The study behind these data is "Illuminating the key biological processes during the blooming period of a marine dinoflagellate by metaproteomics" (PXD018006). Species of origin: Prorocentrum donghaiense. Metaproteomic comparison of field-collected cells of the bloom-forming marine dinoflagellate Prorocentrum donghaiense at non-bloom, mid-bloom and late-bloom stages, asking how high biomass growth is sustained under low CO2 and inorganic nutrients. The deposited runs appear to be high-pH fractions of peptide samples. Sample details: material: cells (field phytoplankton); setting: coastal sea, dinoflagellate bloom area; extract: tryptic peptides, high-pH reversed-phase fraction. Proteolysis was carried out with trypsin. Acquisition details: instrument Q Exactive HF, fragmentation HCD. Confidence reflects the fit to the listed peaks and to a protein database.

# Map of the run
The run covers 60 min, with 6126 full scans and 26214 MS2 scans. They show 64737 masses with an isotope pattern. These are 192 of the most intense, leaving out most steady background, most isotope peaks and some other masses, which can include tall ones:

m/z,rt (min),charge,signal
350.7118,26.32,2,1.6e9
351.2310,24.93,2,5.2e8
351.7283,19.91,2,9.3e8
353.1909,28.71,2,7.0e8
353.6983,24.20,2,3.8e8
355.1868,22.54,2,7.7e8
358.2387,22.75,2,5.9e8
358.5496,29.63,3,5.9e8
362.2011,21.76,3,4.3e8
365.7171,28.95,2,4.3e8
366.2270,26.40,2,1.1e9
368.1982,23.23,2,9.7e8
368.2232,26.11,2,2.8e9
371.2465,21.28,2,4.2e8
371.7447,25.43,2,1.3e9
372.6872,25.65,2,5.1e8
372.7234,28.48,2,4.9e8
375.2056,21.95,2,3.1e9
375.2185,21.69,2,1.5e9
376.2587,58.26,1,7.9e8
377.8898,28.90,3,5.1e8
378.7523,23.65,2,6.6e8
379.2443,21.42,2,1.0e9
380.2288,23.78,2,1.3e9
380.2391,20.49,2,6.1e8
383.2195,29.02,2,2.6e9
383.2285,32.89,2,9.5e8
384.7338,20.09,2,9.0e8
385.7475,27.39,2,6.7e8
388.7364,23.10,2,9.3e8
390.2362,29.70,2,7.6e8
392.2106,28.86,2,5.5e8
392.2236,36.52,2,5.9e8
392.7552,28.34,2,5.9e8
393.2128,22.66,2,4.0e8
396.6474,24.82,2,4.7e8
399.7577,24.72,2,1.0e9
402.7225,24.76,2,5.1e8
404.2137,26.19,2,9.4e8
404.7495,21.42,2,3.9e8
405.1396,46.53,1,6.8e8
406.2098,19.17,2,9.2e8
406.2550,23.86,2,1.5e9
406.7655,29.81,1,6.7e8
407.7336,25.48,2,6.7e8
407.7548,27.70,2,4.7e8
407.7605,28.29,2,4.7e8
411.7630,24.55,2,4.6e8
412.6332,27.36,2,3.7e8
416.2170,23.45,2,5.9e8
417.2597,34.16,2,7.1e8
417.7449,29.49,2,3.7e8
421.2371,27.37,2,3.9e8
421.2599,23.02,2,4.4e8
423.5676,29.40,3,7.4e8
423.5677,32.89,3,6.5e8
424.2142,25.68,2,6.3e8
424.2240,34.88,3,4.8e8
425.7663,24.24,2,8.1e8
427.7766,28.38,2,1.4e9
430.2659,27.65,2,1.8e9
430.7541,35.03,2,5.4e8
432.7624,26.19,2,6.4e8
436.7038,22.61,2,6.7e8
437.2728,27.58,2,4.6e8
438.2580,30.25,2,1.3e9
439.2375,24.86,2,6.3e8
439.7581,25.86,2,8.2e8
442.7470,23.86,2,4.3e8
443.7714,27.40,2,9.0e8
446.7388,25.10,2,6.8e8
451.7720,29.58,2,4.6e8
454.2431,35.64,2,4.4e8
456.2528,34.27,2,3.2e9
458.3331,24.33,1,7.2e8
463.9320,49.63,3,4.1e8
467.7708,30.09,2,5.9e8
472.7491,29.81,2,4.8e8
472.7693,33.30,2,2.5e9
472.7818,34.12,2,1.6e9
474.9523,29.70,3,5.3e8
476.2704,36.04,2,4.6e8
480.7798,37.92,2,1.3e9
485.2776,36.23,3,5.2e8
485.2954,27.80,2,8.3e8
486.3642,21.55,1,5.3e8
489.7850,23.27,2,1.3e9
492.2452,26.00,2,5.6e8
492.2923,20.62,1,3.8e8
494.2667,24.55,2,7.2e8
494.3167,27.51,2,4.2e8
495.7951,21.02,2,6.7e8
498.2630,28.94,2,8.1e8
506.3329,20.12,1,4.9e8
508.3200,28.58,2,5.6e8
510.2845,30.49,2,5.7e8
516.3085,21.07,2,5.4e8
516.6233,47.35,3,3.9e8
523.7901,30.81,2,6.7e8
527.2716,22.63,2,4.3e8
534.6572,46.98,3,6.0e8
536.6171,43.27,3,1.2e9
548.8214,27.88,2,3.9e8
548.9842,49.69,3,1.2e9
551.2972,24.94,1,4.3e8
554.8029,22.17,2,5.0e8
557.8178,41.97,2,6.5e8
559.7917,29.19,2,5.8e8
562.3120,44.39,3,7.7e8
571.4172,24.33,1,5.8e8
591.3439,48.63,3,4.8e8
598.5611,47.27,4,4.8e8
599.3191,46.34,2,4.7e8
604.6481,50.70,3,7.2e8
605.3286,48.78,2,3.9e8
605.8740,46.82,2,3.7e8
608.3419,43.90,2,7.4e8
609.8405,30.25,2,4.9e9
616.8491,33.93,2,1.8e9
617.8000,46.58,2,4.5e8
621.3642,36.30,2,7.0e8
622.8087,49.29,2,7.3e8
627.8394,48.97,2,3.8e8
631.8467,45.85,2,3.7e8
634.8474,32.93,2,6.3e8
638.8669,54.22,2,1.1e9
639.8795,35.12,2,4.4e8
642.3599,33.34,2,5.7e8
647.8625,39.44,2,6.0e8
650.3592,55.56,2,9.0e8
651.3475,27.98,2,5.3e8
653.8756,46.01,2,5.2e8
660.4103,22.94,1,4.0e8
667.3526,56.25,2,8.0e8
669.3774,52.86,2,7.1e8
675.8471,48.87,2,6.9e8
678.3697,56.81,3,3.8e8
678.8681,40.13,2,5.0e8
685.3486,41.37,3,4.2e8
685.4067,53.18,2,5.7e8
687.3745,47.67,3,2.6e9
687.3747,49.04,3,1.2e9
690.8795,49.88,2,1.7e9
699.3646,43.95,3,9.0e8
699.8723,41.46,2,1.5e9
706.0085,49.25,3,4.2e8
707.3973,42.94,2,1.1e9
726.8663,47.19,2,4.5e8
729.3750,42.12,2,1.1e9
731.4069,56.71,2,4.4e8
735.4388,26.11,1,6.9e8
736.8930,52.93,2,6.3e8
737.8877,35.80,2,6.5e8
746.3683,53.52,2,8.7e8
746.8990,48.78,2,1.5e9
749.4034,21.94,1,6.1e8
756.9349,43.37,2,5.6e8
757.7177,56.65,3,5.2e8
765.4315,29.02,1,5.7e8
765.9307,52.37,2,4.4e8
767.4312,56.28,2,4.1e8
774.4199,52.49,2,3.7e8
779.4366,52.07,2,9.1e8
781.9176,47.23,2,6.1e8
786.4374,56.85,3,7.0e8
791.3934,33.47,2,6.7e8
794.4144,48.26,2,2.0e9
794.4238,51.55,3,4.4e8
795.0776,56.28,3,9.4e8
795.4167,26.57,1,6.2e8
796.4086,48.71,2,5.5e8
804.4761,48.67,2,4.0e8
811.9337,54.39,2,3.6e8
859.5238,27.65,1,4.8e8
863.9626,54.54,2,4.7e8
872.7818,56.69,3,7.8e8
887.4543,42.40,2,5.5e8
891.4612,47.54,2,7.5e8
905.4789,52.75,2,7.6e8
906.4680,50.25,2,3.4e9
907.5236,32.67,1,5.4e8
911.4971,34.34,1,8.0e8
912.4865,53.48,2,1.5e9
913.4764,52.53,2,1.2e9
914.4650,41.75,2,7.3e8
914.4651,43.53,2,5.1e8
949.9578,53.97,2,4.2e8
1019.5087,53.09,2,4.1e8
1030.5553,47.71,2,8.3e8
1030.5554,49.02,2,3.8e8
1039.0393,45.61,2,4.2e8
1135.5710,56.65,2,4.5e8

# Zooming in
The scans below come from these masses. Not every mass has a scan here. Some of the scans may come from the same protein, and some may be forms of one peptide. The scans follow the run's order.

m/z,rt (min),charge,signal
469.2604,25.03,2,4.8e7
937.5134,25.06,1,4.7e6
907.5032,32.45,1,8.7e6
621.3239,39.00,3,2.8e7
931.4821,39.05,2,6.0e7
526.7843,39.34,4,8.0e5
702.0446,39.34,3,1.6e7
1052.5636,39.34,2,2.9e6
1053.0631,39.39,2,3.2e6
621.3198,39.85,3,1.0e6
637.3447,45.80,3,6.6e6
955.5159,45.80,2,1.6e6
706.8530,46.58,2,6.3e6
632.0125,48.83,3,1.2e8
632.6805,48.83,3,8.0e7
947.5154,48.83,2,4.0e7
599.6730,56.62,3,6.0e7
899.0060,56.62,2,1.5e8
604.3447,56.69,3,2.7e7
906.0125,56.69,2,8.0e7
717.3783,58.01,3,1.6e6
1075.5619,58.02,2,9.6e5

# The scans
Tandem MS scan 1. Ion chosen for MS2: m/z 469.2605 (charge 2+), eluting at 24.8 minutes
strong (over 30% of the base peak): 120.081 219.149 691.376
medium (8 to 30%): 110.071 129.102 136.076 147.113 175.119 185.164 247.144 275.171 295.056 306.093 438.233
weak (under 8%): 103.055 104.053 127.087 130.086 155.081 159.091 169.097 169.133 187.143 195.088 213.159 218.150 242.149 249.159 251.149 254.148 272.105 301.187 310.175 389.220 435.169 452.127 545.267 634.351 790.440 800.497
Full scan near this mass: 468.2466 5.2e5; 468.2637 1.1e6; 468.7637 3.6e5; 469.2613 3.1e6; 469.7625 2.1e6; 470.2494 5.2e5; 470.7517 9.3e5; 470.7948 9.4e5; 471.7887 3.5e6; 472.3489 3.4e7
Explained peaks: 147.113: y1 +K | 218.150: y2 +A | 275.171: y3 +G | 438.233: y4 +Y | 634.351: y6 +PV | 691.376: y7 +G | 790.440: y8 +V | 247.144: b2 +FV | 129.102: y1-H2O | 130.086: y1-NH3 | 219.149: a2 | 127.087: internal-GP-CO | 155.081: internal-GP | 254.148: internal-VGP | 120.081: Imm-F | 136.076: Imm-Y
Top hit: FVGPVYGAK
Confidence: confident, 98%
From: Aspartate/glutamate/uridylate kinase domain-containing protein (PCOR1329_LOCUS1348, A0ABN9PAV3, Prorocentrum cordatum)

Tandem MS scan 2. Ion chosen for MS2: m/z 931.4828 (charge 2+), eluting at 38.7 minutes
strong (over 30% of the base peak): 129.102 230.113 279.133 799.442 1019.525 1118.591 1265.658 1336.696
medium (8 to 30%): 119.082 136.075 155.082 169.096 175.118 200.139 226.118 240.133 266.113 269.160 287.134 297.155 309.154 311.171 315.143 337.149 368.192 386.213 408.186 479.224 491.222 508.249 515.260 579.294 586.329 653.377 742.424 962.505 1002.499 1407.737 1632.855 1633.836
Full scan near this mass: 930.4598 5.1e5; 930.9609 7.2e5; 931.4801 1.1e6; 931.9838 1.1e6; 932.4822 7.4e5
Explained peaks: 386.213: y3 +RPN | 586.329: y5 +TV | 742.424: y7 +GV | 799.442: y8 +G | 962.505: y9 +Y | 1019.525: y10 +G | 1118.591: y11 +V | 1265.658: y12 +F | 1336.696: y13 +A | 1407.737: y14 +A | 230.113: b2 +TQ | 287.134: b3 +G | 1632.855: b17 | 1002.499: y10-NH3 | 508.249: b6-H2O | 579.294: b7-H2O | 155.082: internal-GP | 169.096: internal-PA | 226.118: internal-GPA | 240.133: internal-PAA | 297.155: internal-GPAA | 311.171: internal-PAAA | 136.075: Imm-Y
Top hit: TQGPAAAFVGYGGVTVRPN
Confidence: confident, 99%
From: phosphoserine phosphatase (PCOR1329_LOCUS36583, A0ABN9T8E8, Prorocentrum cordatum)

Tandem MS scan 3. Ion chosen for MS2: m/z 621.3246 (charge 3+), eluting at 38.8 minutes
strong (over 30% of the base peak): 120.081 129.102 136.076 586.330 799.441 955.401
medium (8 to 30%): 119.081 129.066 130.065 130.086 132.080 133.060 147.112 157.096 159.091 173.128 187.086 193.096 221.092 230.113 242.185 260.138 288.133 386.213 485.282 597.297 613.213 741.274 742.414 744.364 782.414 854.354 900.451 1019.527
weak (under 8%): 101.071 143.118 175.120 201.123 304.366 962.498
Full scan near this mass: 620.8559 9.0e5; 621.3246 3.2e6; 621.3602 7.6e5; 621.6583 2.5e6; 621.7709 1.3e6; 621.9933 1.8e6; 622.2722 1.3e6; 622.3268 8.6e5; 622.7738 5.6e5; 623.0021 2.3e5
Same neutral mass as scan 2, at another charge and at about the same time. Recurring here: scan 2's b2, y3, y5, y7, y8, y9 and y10.
Explained peaks: 133.060: y1 +N | 386.213: y3 +RP | 485.282: y4 +V | 586.330: y5 +T | 742.414: y7 +GV | 799.441: y8 +G | 962.498: y9 +Y | 1019.527: y10 +G | 230.113: b2 +TQ | 597.297: b7 | 744.364: b8 +F | 900.451: b10 +VG | 782.414: y8-NH3 | 129.102: internal-VG-CO | 157.096: internal-VG | 173.128: internal-VT-CO | 193.096: internal-GY-CO | 201.123: internal-VT | 221.092: internal-GY | 101.071: Imm-Q | 120.081: Imm-F | 136.076: Imm-Y
Top hit: TQGPAAAFVGYGGVTVRPN
Confidence: confident, 99%
From: phosphoserine phosphatase (PCOR1329_LOCUS36583, A0ABN9T8E8, Prorocentrum cordatum)

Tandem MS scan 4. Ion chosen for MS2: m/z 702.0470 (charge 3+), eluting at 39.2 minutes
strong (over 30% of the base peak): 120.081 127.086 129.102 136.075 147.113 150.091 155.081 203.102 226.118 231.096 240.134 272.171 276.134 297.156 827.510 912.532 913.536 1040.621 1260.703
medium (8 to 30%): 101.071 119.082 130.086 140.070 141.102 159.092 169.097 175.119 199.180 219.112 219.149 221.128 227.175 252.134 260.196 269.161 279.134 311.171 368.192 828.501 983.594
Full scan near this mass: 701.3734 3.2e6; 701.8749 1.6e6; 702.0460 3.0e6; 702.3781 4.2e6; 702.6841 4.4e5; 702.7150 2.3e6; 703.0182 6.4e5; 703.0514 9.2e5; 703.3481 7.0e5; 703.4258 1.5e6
Explained peaks: 147.113: y1 +K | 260.196: y2 +I | 827.510: y7 | 983.594: y9 +GV | 1040.621: y10 +G | 1260.703: y12 +GY | 231.096: b2 +TQ(+0.98) | 129.102: y1-H2O | 130.086: y1-NH3 | 203.102: a2 | 226.118: internal-GPA | 240.134: internal-PAA | 297.156: internal-GPAA | 311.171: internal-PAAA | 120.081: Imm-F | 136.075: Imm-Y
Top hit: TQ(+0.98)GPAAAFVGYGGVTVRPNIK
Confidence: probable, 85%
From: phosphoserine phosphatase (PCOR1329_LOCUS36583, A0ABN9T8E8, Prorocentrum cordatum)

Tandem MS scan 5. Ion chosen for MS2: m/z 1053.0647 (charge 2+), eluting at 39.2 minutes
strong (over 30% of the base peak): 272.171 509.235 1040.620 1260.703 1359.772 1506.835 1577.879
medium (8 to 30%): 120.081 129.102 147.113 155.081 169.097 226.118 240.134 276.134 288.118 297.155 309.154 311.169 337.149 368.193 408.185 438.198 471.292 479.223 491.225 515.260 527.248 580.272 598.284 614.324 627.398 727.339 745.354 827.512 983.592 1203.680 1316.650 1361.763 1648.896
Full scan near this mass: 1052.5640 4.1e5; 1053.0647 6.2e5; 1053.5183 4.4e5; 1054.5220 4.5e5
Explained peaks: 147.113: y1 +K | 471.292: y4 +PNI | 627.398: y5 +R | 827.512: y7 +TV | 983.592: y9 +GV | 1040.620: y10 +G | 1203.680: y11 +Y | 1260.703: y12 +G | 1359.772: y13 +V | 1506.835: y14 +F | 1577.879: y15 +A | 1648.896: y16 +A | 288.118: b3 +TQ(+0.98)G | 527.248: b6 +PAA | 598.284: b7 +A | 745.354: b8 +F | 129.102: y1-H2O | 438.198: b5-H2O | 509.235: b6-H2O | 580.272: b7-H2O | 727.339: b8-H2O | 155.081: internal-GP | 169.097: internal-PA | 226.118: internal-GPA | 240.134: internal-PAA | 297.155: internal-GPAA | 311.169: internal-PAAA | 120.081: Imm-F
Top hit: TQ(+0.98)GPAAAFVGYGGVTVRPNIK picked at isotope +1
Confidence: probable, 90%
From: phosphoserine phosphatase (PCOR1329_LOCUS36583, A0ABN9T8E8, Prorocentrum cordatum)

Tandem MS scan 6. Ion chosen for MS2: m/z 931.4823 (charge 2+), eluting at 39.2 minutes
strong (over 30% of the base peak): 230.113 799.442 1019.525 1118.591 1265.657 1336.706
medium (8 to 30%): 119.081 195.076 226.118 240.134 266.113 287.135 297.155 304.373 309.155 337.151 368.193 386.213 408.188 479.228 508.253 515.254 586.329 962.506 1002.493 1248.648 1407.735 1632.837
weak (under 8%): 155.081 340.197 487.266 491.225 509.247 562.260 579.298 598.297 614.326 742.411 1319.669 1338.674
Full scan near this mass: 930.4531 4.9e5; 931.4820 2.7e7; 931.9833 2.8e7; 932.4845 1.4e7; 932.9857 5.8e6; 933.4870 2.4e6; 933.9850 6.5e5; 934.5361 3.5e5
The same precursor as scan 2. Recurring here: scan 2's y7, y8, y9, y10, y11, y12, y13 and y14.
Explained peaks: 386.213: y3 +RPN | 586.329: y5 +TV | 742.411: y7 +GV | 799.442: y8 +G | 962.506: y9 +Y | 1019.525: y10 +G | 1118.591: y11 +V | 1265.657: y12 +F | 1336.706: y13 +A | 1407.735: y14 +A | 230.113: b2 +TQ | 287.135: b3 +G | 1632.837: b17 | 1002.493: y10-NH3 | 1248.648: y12-NH3 | 1319.669: y13-NH3 | 508.253: b6-H2O | 155.081: internal-GP | 226.118: internal-GPA | 240.134: internal-PAA | 297.155: internal-GPAA
Top hit: TQGPAAAFVGYGGVTVRPN
Confidence: confident, 99%
From: phosphoserine phosphatase (PCOR1329_LOCUS36583, A0ABN9T8E8, Prorocentrum cordatum)

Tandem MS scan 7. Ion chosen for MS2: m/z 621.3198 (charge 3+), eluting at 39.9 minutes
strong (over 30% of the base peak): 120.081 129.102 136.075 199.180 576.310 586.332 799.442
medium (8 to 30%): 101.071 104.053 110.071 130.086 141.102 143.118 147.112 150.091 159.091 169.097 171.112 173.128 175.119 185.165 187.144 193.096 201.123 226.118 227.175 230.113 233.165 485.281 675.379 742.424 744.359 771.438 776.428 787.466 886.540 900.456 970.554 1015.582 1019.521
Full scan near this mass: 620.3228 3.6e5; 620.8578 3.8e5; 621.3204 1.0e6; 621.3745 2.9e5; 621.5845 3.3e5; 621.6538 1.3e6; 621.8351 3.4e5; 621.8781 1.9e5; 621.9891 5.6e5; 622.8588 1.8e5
The same neutral mass as scan 6, at another charge. Shared peaks include that scan's b2, y5, y7, y8 and y10.
Explained peaks: 485.281: y4 | 586.332: y5 +T | 742.424: y7 +GV | 799.442: y8 +G | 1019.521: y10 +GY | 230.113: b2 +TQ | 744.359: b8 | 900.456: b10 +VG | 226.118: internal-GPA | 101.071: Imm-Q | 120.081: Imm-F | 136.075: Imm-Y
Top hit: TQGPAAAFVGYGGVTVRPN
Confidence: probable, 90%
From: phosphoserine phosphatase (PCOR1329_LOCUS36583, A0ABN9T8E8, Prorocentrum cordatum)

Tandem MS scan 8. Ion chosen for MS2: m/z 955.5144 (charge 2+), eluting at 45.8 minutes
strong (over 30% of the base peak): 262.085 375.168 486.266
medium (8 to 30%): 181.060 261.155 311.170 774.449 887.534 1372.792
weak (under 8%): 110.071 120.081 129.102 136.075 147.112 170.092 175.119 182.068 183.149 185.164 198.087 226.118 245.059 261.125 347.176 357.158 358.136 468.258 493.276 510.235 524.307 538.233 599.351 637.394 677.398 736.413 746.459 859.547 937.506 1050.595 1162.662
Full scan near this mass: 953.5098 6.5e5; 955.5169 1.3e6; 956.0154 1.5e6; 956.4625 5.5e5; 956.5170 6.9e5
Explained peaks: 147.112: y1 +K | 261.155: y2 +N | 486.266: y4 +PQ | 599.351: y5 +I | 736.413: y6 +H | 1162.662: y10 | 1372.792: y12 +PL | 262.085: b2 +NM(+15.99) | 375.168: b3 +L | 538.233: b4 +Y | 129.102: y1-H2O | 468.258: y4-H2O | 198.087: b2-CH4SO | 245.059: b2-NH3 | 311.170: b3-CH4SO | 357.158: b3-H2O | 347.176: a3 | 510.235: a4 | 226.118: internal-PQ | 261.125: internal-M(+15.99)L | 493.276: internal-LELH | 524.307: internal-PLALE | 637.394: internal-PLALEL | 110.071: Imm-H | 136.075: Imm-Y
Top hit: NM(+15.99)LYPLALELHIPQNK
Confidence: confident, 99%
From: a variant or close relative of phosphoserine phosphatase (PCOR1329_LOCUS36583, A0ABN9T8E8, Prorocentrum cordatum)

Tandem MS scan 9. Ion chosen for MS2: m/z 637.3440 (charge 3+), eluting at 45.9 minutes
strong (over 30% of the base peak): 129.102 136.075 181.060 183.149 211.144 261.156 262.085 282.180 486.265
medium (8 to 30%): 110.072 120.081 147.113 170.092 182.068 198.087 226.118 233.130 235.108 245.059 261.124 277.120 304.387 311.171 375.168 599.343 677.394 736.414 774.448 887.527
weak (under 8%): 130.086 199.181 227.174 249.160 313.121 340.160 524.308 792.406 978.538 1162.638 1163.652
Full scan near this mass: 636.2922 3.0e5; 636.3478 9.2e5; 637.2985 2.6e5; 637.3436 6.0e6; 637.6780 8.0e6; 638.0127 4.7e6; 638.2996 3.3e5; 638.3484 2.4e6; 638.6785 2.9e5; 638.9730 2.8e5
Same neutral mass as scan 8, in a different charge state and at about the same time. Recurring here: scan 8's b2, b3, y1, y2, y4, y5, y6 and y10.
Explained peaks: 147.113: y1 +K | 261.156: y2 +N | 486.265: y4 +PQ | 599.343: y5 +I | 736.414: y6 +H | 978.538: y8 +EL | 1162.638: y10 +AL | 262.085: b2 +NM(+15.99) | 375.168: b3 +L | 129.102: y1-H2O | 130.086: y1-NH3 | 198.087: b2-CH4SO | 245.059: b2-NH3 | 311.171: b3-CH4SO | 183.149: internal-PL-CO | 211.144: internal-PL | 226.118: internal-PQ | 233.130: internal-M(+15.99)L-CO | 261.124: internal-M(+15.99)L | 282.180: internal-PLA | 340.160: internal-PQN | 524.308: internal-PLALE | 110.072: Imm-H | 136.075: Imm-Y
Top hit: NM(+15.99)LYPLALELHIPQNK
Confidence: confident, 99%
From: a variant or close relative of phosphoserine phosphatase (PCOR1329_LOCUS36583, A0ABN9T8E8, Prorocentrum cordatum)

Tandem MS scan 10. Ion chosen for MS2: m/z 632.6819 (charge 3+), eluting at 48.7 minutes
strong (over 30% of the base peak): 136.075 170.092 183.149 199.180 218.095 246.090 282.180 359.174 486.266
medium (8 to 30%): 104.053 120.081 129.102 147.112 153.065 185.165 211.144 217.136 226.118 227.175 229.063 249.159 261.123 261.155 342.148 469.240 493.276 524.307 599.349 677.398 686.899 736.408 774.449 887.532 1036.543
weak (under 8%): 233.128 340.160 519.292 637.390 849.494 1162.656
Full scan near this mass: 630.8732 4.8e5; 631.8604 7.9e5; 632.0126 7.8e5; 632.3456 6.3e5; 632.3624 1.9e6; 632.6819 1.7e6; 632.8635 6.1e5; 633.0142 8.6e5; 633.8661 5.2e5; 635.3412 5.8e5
Explained peaks: 147.112: y1 +K | 261.155: y2 +N | 486.266: y4 +PQ | 599.349: y5 +I | 736.408: y6 +H | 849.494: y7 +L | 1162.656: y10 +ALE | 686.899: y12 2+ +PL | 246.090: b2 +NM | 359.174: b3 +L | 129.102: y1-H2O | 469.240: y4-NH3 | 229.063: b2-NH3 | 342.148: b3-NH3 | 218.095: a2 | 183.149: internal-PL-CO | 211.144: internal-PL | 226.118: internal-PQ | 233.128: internal-YP-CO | 261.123: internal-YP | 282.180: internal-PLA | 340.160: internal-PQN | 493.276: internal-LELH | 524.307: internal-PLALE | 637.390: internal-PLALEL | 104.053: Imm-M | 136.075: Imm-Y
Top hit: NMLYPLALELHIPQNK picked at isotope +2
Confidence: confident, 99%
From: a variant or close relative of phosphoserine phosphatase (PCOR1329_LOCUS36583, A0ABN9T8E8, Prorocentrum cordatum)

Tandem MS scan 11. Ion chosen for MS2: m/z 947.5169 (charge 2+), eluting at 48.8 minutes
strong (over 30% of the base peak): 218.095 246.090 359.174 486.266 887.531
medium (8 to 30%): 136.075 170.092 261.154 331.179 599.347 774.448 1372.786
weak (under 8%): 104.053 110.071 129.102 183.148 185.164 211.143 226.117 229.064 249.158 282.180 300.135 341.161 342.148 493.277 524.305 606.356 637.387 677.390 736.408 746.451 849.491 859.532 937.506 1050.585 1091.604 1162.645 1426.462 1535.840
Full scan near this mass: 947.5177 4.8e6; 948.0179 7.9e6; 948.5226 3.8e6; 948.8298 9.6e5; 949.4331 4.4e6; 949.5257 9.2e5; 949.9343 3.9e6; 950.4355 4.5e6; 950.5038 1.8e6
Relative to scan 9, this peptide measures about 15.99 Da lighter. Shared peaks include scan 9's y2, y4, y5, y6 and y10. Moved by the same mass: scan 9's b2 to 246.090, b3 to 359.174.
Explained peaks: 261.154: y2 +NK | 486.266: y4 +PQ | 599.347: y5 +I | 736.408: y6 +H | 849.491: y7 +L | 1091.604: y9 +LE | 1162.645: y10 +A | 1372.786: y12 +PL | 1535.840: y13 +Y | 246.090: b2 +NM | 359.174: b3 +L | 129.102: y1-H2O | 229.064: b2-NH3 | 341.161: b3-H2O | 342.148: b3-NH3 | 218.095: a2 | 331.179: a3 | 183.148: internal-PL-CO | 211.143: internal-PL | 226.117: internal-PQ | 282.180: internal-PLA | 493.277: internal-LELH | 524.305: internal-PLALE | 637.387: internal-PLALEL | 104.053: Imm-M | 110.071: Imm-H | 136.075: Imm-Y
Top hit: NMLYPLALELHIPQNK
Confidence: confident, 99%
From: a variant or close relative of phosphoserine phosphatase (PCOR1329_LOCUS36583, A0ABN9T8E8, Prorocentrum cordatum)

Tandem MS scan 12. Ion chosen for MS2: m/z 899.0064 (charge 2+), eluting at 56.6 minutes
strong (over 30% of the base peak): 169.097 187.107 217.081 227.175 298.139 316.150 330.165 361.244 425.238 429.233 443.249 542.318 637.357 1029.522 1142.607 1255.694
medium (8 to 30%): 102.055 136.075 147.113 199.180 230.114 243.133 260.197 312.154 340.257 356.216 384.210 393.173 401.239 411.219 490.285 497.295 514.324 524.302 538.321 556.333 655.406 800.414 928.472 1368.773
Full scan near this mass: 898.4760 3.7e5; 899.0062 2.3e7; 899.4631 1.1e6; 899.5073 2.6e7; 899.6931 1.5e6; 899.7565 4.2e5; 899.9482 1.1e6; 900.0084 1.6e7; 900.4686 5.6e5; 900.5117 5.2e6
Explained peaks: 147.113: y1 +K | 260.197: y2 +L | 361.244: y3 +T | 490.285: y4 +E | 637.357: y5 +F | 800.414: y6 +Y | 928.472: y7 +Q | 1029.522: y8 +T | 1142.607: y9 +I | 1255.694: y10 +L | 1368.773: y11 +L | 187.107: b2 +VS | 316.150: b3 +E | 429.233: b4 +L | 542.318: b5 +L | 655.406: b6 +L | 169.097: b2-H2O | 298.139: b3-H2O | 411.219: b4-H2O | 524.302: b5-H2O | 401.239: a4 | 514.324: a5 | 199.180: internal-LL-CO | 217.081: internal-SE | 227.175: internal-LL | 230.114: internal-TQ | 243.133: internal-EL | 312.154: internal-SEL-H2O | 330.165: internal-SEL | 340.257: internal-LLL | 356.216: internal-ELL | 393.173: internal-TQY | 443.249: internal-SELL | 102.055: Imm-E | 136.075: Imm-Y
Top hit: VSELLLITQYFETLK
Confidence: confident, 99%
From: a variant or close relative of Band 7 domain-containing protein (PCOR1329_LOCUS4176, A0ABN9PR64, Prorocentrum cordatum)

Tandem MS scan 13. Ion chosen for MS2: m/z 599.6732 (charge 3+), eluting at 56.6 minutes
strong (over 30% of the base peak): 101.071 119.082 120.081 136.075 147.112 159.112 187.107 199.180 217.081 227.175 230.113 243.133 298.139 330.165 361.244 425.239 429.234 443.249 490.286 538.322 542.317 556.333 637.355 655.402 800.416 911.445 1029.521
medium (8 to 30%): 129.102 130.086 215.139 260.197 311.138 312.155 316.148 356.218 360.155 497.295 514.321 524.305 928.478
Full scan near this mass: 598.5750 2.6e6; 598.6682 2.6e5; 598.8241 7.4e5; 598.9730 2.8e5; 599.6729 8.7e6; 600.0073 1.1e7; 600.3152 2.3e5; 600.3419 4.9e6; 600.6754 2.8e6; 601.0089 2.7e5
The same neutral mass as scan 12, in a different charge state and at about the same time. The peaks in common include that scan's y1, y2, y3, y4, y5, y6, y7 and y8.
Explained peaks: 147.112: y1 +K | 260.197: y2 +L | 361.244: y3 +T | 490.286: y4 +E | 637.355: y5 +F | 800.416: y6 +Y | 928.478: y7 +Q | 1029.521: y8 +T | 187.107: b2 +VS | 316.148: b3 +E | 429.234: b4 +L | 542.317: b5 +L | 655.402: b6 +L | 129.102: y1-H2O | 130.086: y1-NH3 | 911.445: y7-NH3 | 298.139: b3-H2O | 524.305: b5-H2O | 159.112: a2 | 514.321: a5 | 199.180: internal-LL-CO | 215.139: internal-IT | 217.081: internal-SE | 227.175: internal-LL | 230.113: internal-TQ | 243.133: internal-EL | 311.138: internal-YF | 312.155: internal-SEL-H2O | 330.165: internal-SEL | 356.218: internal-ELL | 443.249: internal-SELL | 101.071: Imm-Q | 120.081: Imm-F | 136.075: Imm-Y
Top hit: VSELLLITQYFETLK
Confidence: confident, 99%
From: a variant or close relative of Band 7 domain-containing protein (PCOR1329_LOCUS4176, A0ABN9PR64, Prorocentrum cordatum)

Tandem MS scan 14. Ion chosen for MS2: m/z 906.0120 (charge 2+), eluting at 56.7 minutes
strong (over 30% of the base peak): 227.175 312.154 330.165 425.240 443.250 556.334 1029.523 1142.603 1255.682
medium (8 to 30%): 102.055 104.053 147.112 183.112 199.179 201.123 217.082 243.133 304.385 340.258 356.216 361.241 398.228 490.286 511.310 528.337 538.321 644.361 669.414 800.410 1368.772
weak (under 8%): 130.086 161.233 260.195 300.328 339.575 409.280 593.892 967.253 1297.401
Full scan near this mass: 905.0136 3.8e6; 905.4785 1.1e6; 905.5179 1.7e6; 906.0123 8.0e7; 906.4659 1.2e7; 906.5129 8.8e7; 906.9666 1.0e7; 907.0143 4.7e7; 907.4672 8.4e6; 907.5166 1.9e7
Explained peaks: 147.112: y1 +K | 260.195: y2 +L | 361.241: y3 +T | 490.286: y4 +E | 800.410: y6 +YF | 1029.523: y8 +TQ | 1142.603: y9 +I | 1255.682: y10 +L | 1368.772: y11 +L | 201.123: b2 +IS | 330.165: b3 +E | 443.250: b4 +L | 556.334: b5 +L | 669.414: b6 +L | 130.086: y1-NH3 | 183.112: b2-H2O | 312.154: b3-H2O | 425.240: b4-H2O | 538.321: b5-H2O | 528.337: a5 | 199.179: internal-LL-CO | 217.082: internal-SE | 227.175: internal-LL | 243.133: internal-EL | 340.258: internal-LLL | 356.216: internal-ELL | 102.055: Imm-E
Top hit: ISELLLITQYFETLK
Confidence: confident, 99%
From: Band 7 domain-containing protein (PCOR1329_LOCUS4176, A0ABN9PR64, Prorocentrum cordatum)

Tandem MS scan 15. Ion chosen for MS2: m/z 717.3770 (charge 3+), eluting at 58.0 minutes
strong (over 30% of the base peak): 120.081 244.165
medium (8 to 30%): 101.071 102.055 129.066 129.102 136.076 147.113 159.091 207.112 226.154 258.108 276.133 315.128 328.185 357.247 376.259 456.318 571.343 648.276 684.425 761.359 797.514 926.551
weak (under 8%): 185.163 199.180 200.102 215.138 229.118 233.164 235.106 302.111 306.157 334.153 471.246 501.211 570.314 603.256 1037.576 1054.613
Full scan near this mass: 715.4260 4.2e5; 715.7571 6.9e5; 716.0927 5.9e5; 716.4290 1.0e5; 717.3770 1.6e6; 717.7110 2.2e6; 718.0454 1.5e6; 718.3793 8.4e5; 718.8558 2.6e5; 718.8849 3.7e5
Explained peaks: 147.113: y1 +K | 244.165: y2 +P | 357.247: y3 +L | 456.318: y4 +V | 571.343: y5 +D | 684.425: y6 +L | 797.514: y7 +I | 926.551: y8 +E | 1054.613: y9 +Q | 129.066: b2 +AG | 200.102: b3 +A | 315.128: b4 +D | 501.211: b5 +W | 648.276: b6 +F | 761.359: b7 +I | 129.102: y1-H2O | 226.154: y2-H2O | 1037.576: y9-NH3 | 101.071: a2 | 207.112: internal-SF-CO | 215.138: internal-IT | 229.118: internal-LD | 235.106: internal-SF | 258.108: internal-QE | 276.133: internal-FQ | 302.111: internal-DW | 306.157: internal-WF-CO | 328.185: internal-LDV | 334.153: internal-WF | 471.246: internal-EILD | 102.055: Imm-E | 120.081: Imm-F | 159.091: Imm-W
Top hit: AGADWFITSFQEILDVLPK
Confidence: confident, 99%
From: phosphoserine phosphatase (PCOR1329_LOCUS36583, A0ABN9T8E8, Prorocentrum cordatum)

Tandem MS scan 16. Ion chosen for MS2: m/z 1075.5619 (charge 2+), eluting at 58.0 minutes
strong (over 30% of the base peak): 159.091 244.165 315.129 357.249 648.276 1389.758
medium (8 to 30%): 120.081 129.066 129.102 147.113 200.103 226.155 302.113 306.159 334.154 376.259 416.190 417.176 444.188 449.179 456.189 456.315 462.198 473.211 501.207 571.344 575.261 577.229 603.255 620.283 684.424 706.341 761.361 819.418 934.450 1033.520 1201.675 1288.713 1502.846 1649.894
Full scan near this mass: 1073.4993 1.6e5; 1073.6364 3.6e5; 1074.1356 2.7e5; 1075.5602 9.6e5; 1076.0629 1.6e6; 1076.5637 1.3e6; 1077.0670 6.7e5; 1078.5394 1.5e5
Same neutral mass as scan 15, at another charge and at about the same time. Shared peaks include that scan's b6, b7, y1, y2, y3, y4, y5 and y6.
Explained peaks: 147.113: y1 +K | 244.165: y2 +P | 357.249: y3 +L | 456.315: y4 +V | 571.344: y5 +D | 684.424: y6 +L | 1201.675: y10 | 1288.713: y11 +S | 1389.758: y12 +T | 1502.846: y13 +I | 129.066: b2 +AG | 200.103: b3 +A | 315.129: b4 +D | 501.207: b5 +W | 648.276: b6 +F | 761.361: b7 +I | 129.102: y1-H2O | 226.155: y2-H2O | 473.211: a5 | 620.283: a6 | 302.113: internal-DW | 306.159: internal-WF-CO | 334.154: internal-WF | 449.179: internal-DWF | 120.081: Imm-F | 159.091: Imm-W
Top hit: AGADWFITSFQEILDVLPK
Confidence: confident, 99%
From: phosphoserine phosphatase (PCOR1329_LOCUS36583, A0ABN9T8E8, Prorocentrum cordatum)

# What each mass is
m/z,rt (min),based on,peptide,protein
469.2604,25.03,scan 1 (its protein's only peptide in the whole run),FVGPVYGAK,Aspartate/glutamate/uridylate kinase domain-containing protein (A0ABN9PAV3) (rests on one peptide)
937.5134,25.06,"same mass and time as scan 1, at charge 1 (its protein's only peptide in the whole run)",FVGPVYGAK,Aspartate/glutamate/uridylate kinase domain-containing protein (A0ABN9PAV3) (rests on one peptide)
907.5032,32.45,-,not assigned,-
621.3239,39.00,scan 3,TQGPAAAFVGYGGVTVRPN,phosphoserine phosphatase (A0ABN9T8E8)
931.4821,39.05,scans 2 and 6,TQGPAAAFVGYGGVTVRPN,phosphoserine phosphatase (A0ABN9T8E8)
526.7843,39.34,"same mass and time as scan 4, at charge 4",TQ(+0.98)GPAAAFVGYGGVTVRPNIK,phosphoserine phosphatase (A0ABN9T8E8)
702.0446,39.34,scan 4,TQ(+0.98)GPAAAFVGYGGVTVRPNIK,phosphoserine phosphatase (A0ABN9T8E8)
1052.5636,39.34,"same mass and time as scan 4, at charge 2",TQ(+0.98)GPAAAFVGYGGVTVRPNIK,phosphoserine phosphatase (A0ABN9T8E8)
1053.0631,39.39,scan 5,TQ(+0.98)GPAAAFVGYGGVTVRPNIK picked at isotope +1,phosphoserine phosphatase (A0ABN9T8E8)
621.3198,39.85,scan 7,TQGPAAAFVGYGGVTVRPN,phosphoserine phosphatase (A0ABN9T8E8)
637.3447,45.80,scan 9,NM(+15.99)LYPLALELHIPQNK,a variant or close relative of phosphoserine phosphatase (A0ABN9T8E8)
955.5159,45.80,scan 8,NM(+15.99)LYPLALELHIPQNK,a variant or close relative of phosphoserine phosphatase (A0ABN9T8E8)
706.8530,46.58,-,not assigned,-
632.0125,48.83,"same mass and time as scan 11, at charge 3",NMLYPLALELHIPQNK,a variant or close relative of phosphoserine phosphatase (A0ABN9T8E8)
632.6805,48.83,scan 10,NMLYPLALELHIPQNK picked at isotope +2,a variant or close relative of phosphoserine phosphatase (A0ABN9T8E8)
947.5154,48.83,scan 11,NMLYPLALELHIPQNK,a variant or close relative of phosphoserine phosphatase (A0ABN9T8E8)
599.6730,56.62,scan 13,VSELLLITQYFETLK,a variant or close relative of Band 7 domain-containing protein (A0ABN9PR64)
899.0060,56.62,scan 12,VSELLLITQYFETLK,a variant or close relative of Band 7 domain-containing protein (A0ABN9PR64)
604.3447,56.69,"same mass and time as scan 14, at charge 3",ISELLLITQYFETLK,Band 7 domain-containing protein (A0ABN9PR64)
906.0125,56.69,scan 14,ISELLLITQYFETLK,Band 7 domain-containing protein (A0ABN9PR64)
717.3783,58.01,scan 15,AGADWFITSFQEILDVLPK,phosphoserine phosphatase (A0ABN9T8E8)
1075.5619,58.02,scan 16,AGADWFITSFQEILDVLPK,phosphoserine phosphatase (A0ABN9T8E8)

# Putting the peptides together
- Scans 2, 3, 4, 5, 6, 7, 8, 9, 10, 11, 15 and 16: 4 peptides of phosphoserine phosphatase (PCOR1329_LOCUS36583, A0ABN9T8E8, Prorocentrum cordatum) or of its close relatives.
- Scans 12, 13 and 14: 2 peptides of Band 7 domain-containing protein (PCOR1329_LOCUS4176, A0ABN9PR64, Prorocentrum cordatum) or of its close relatives.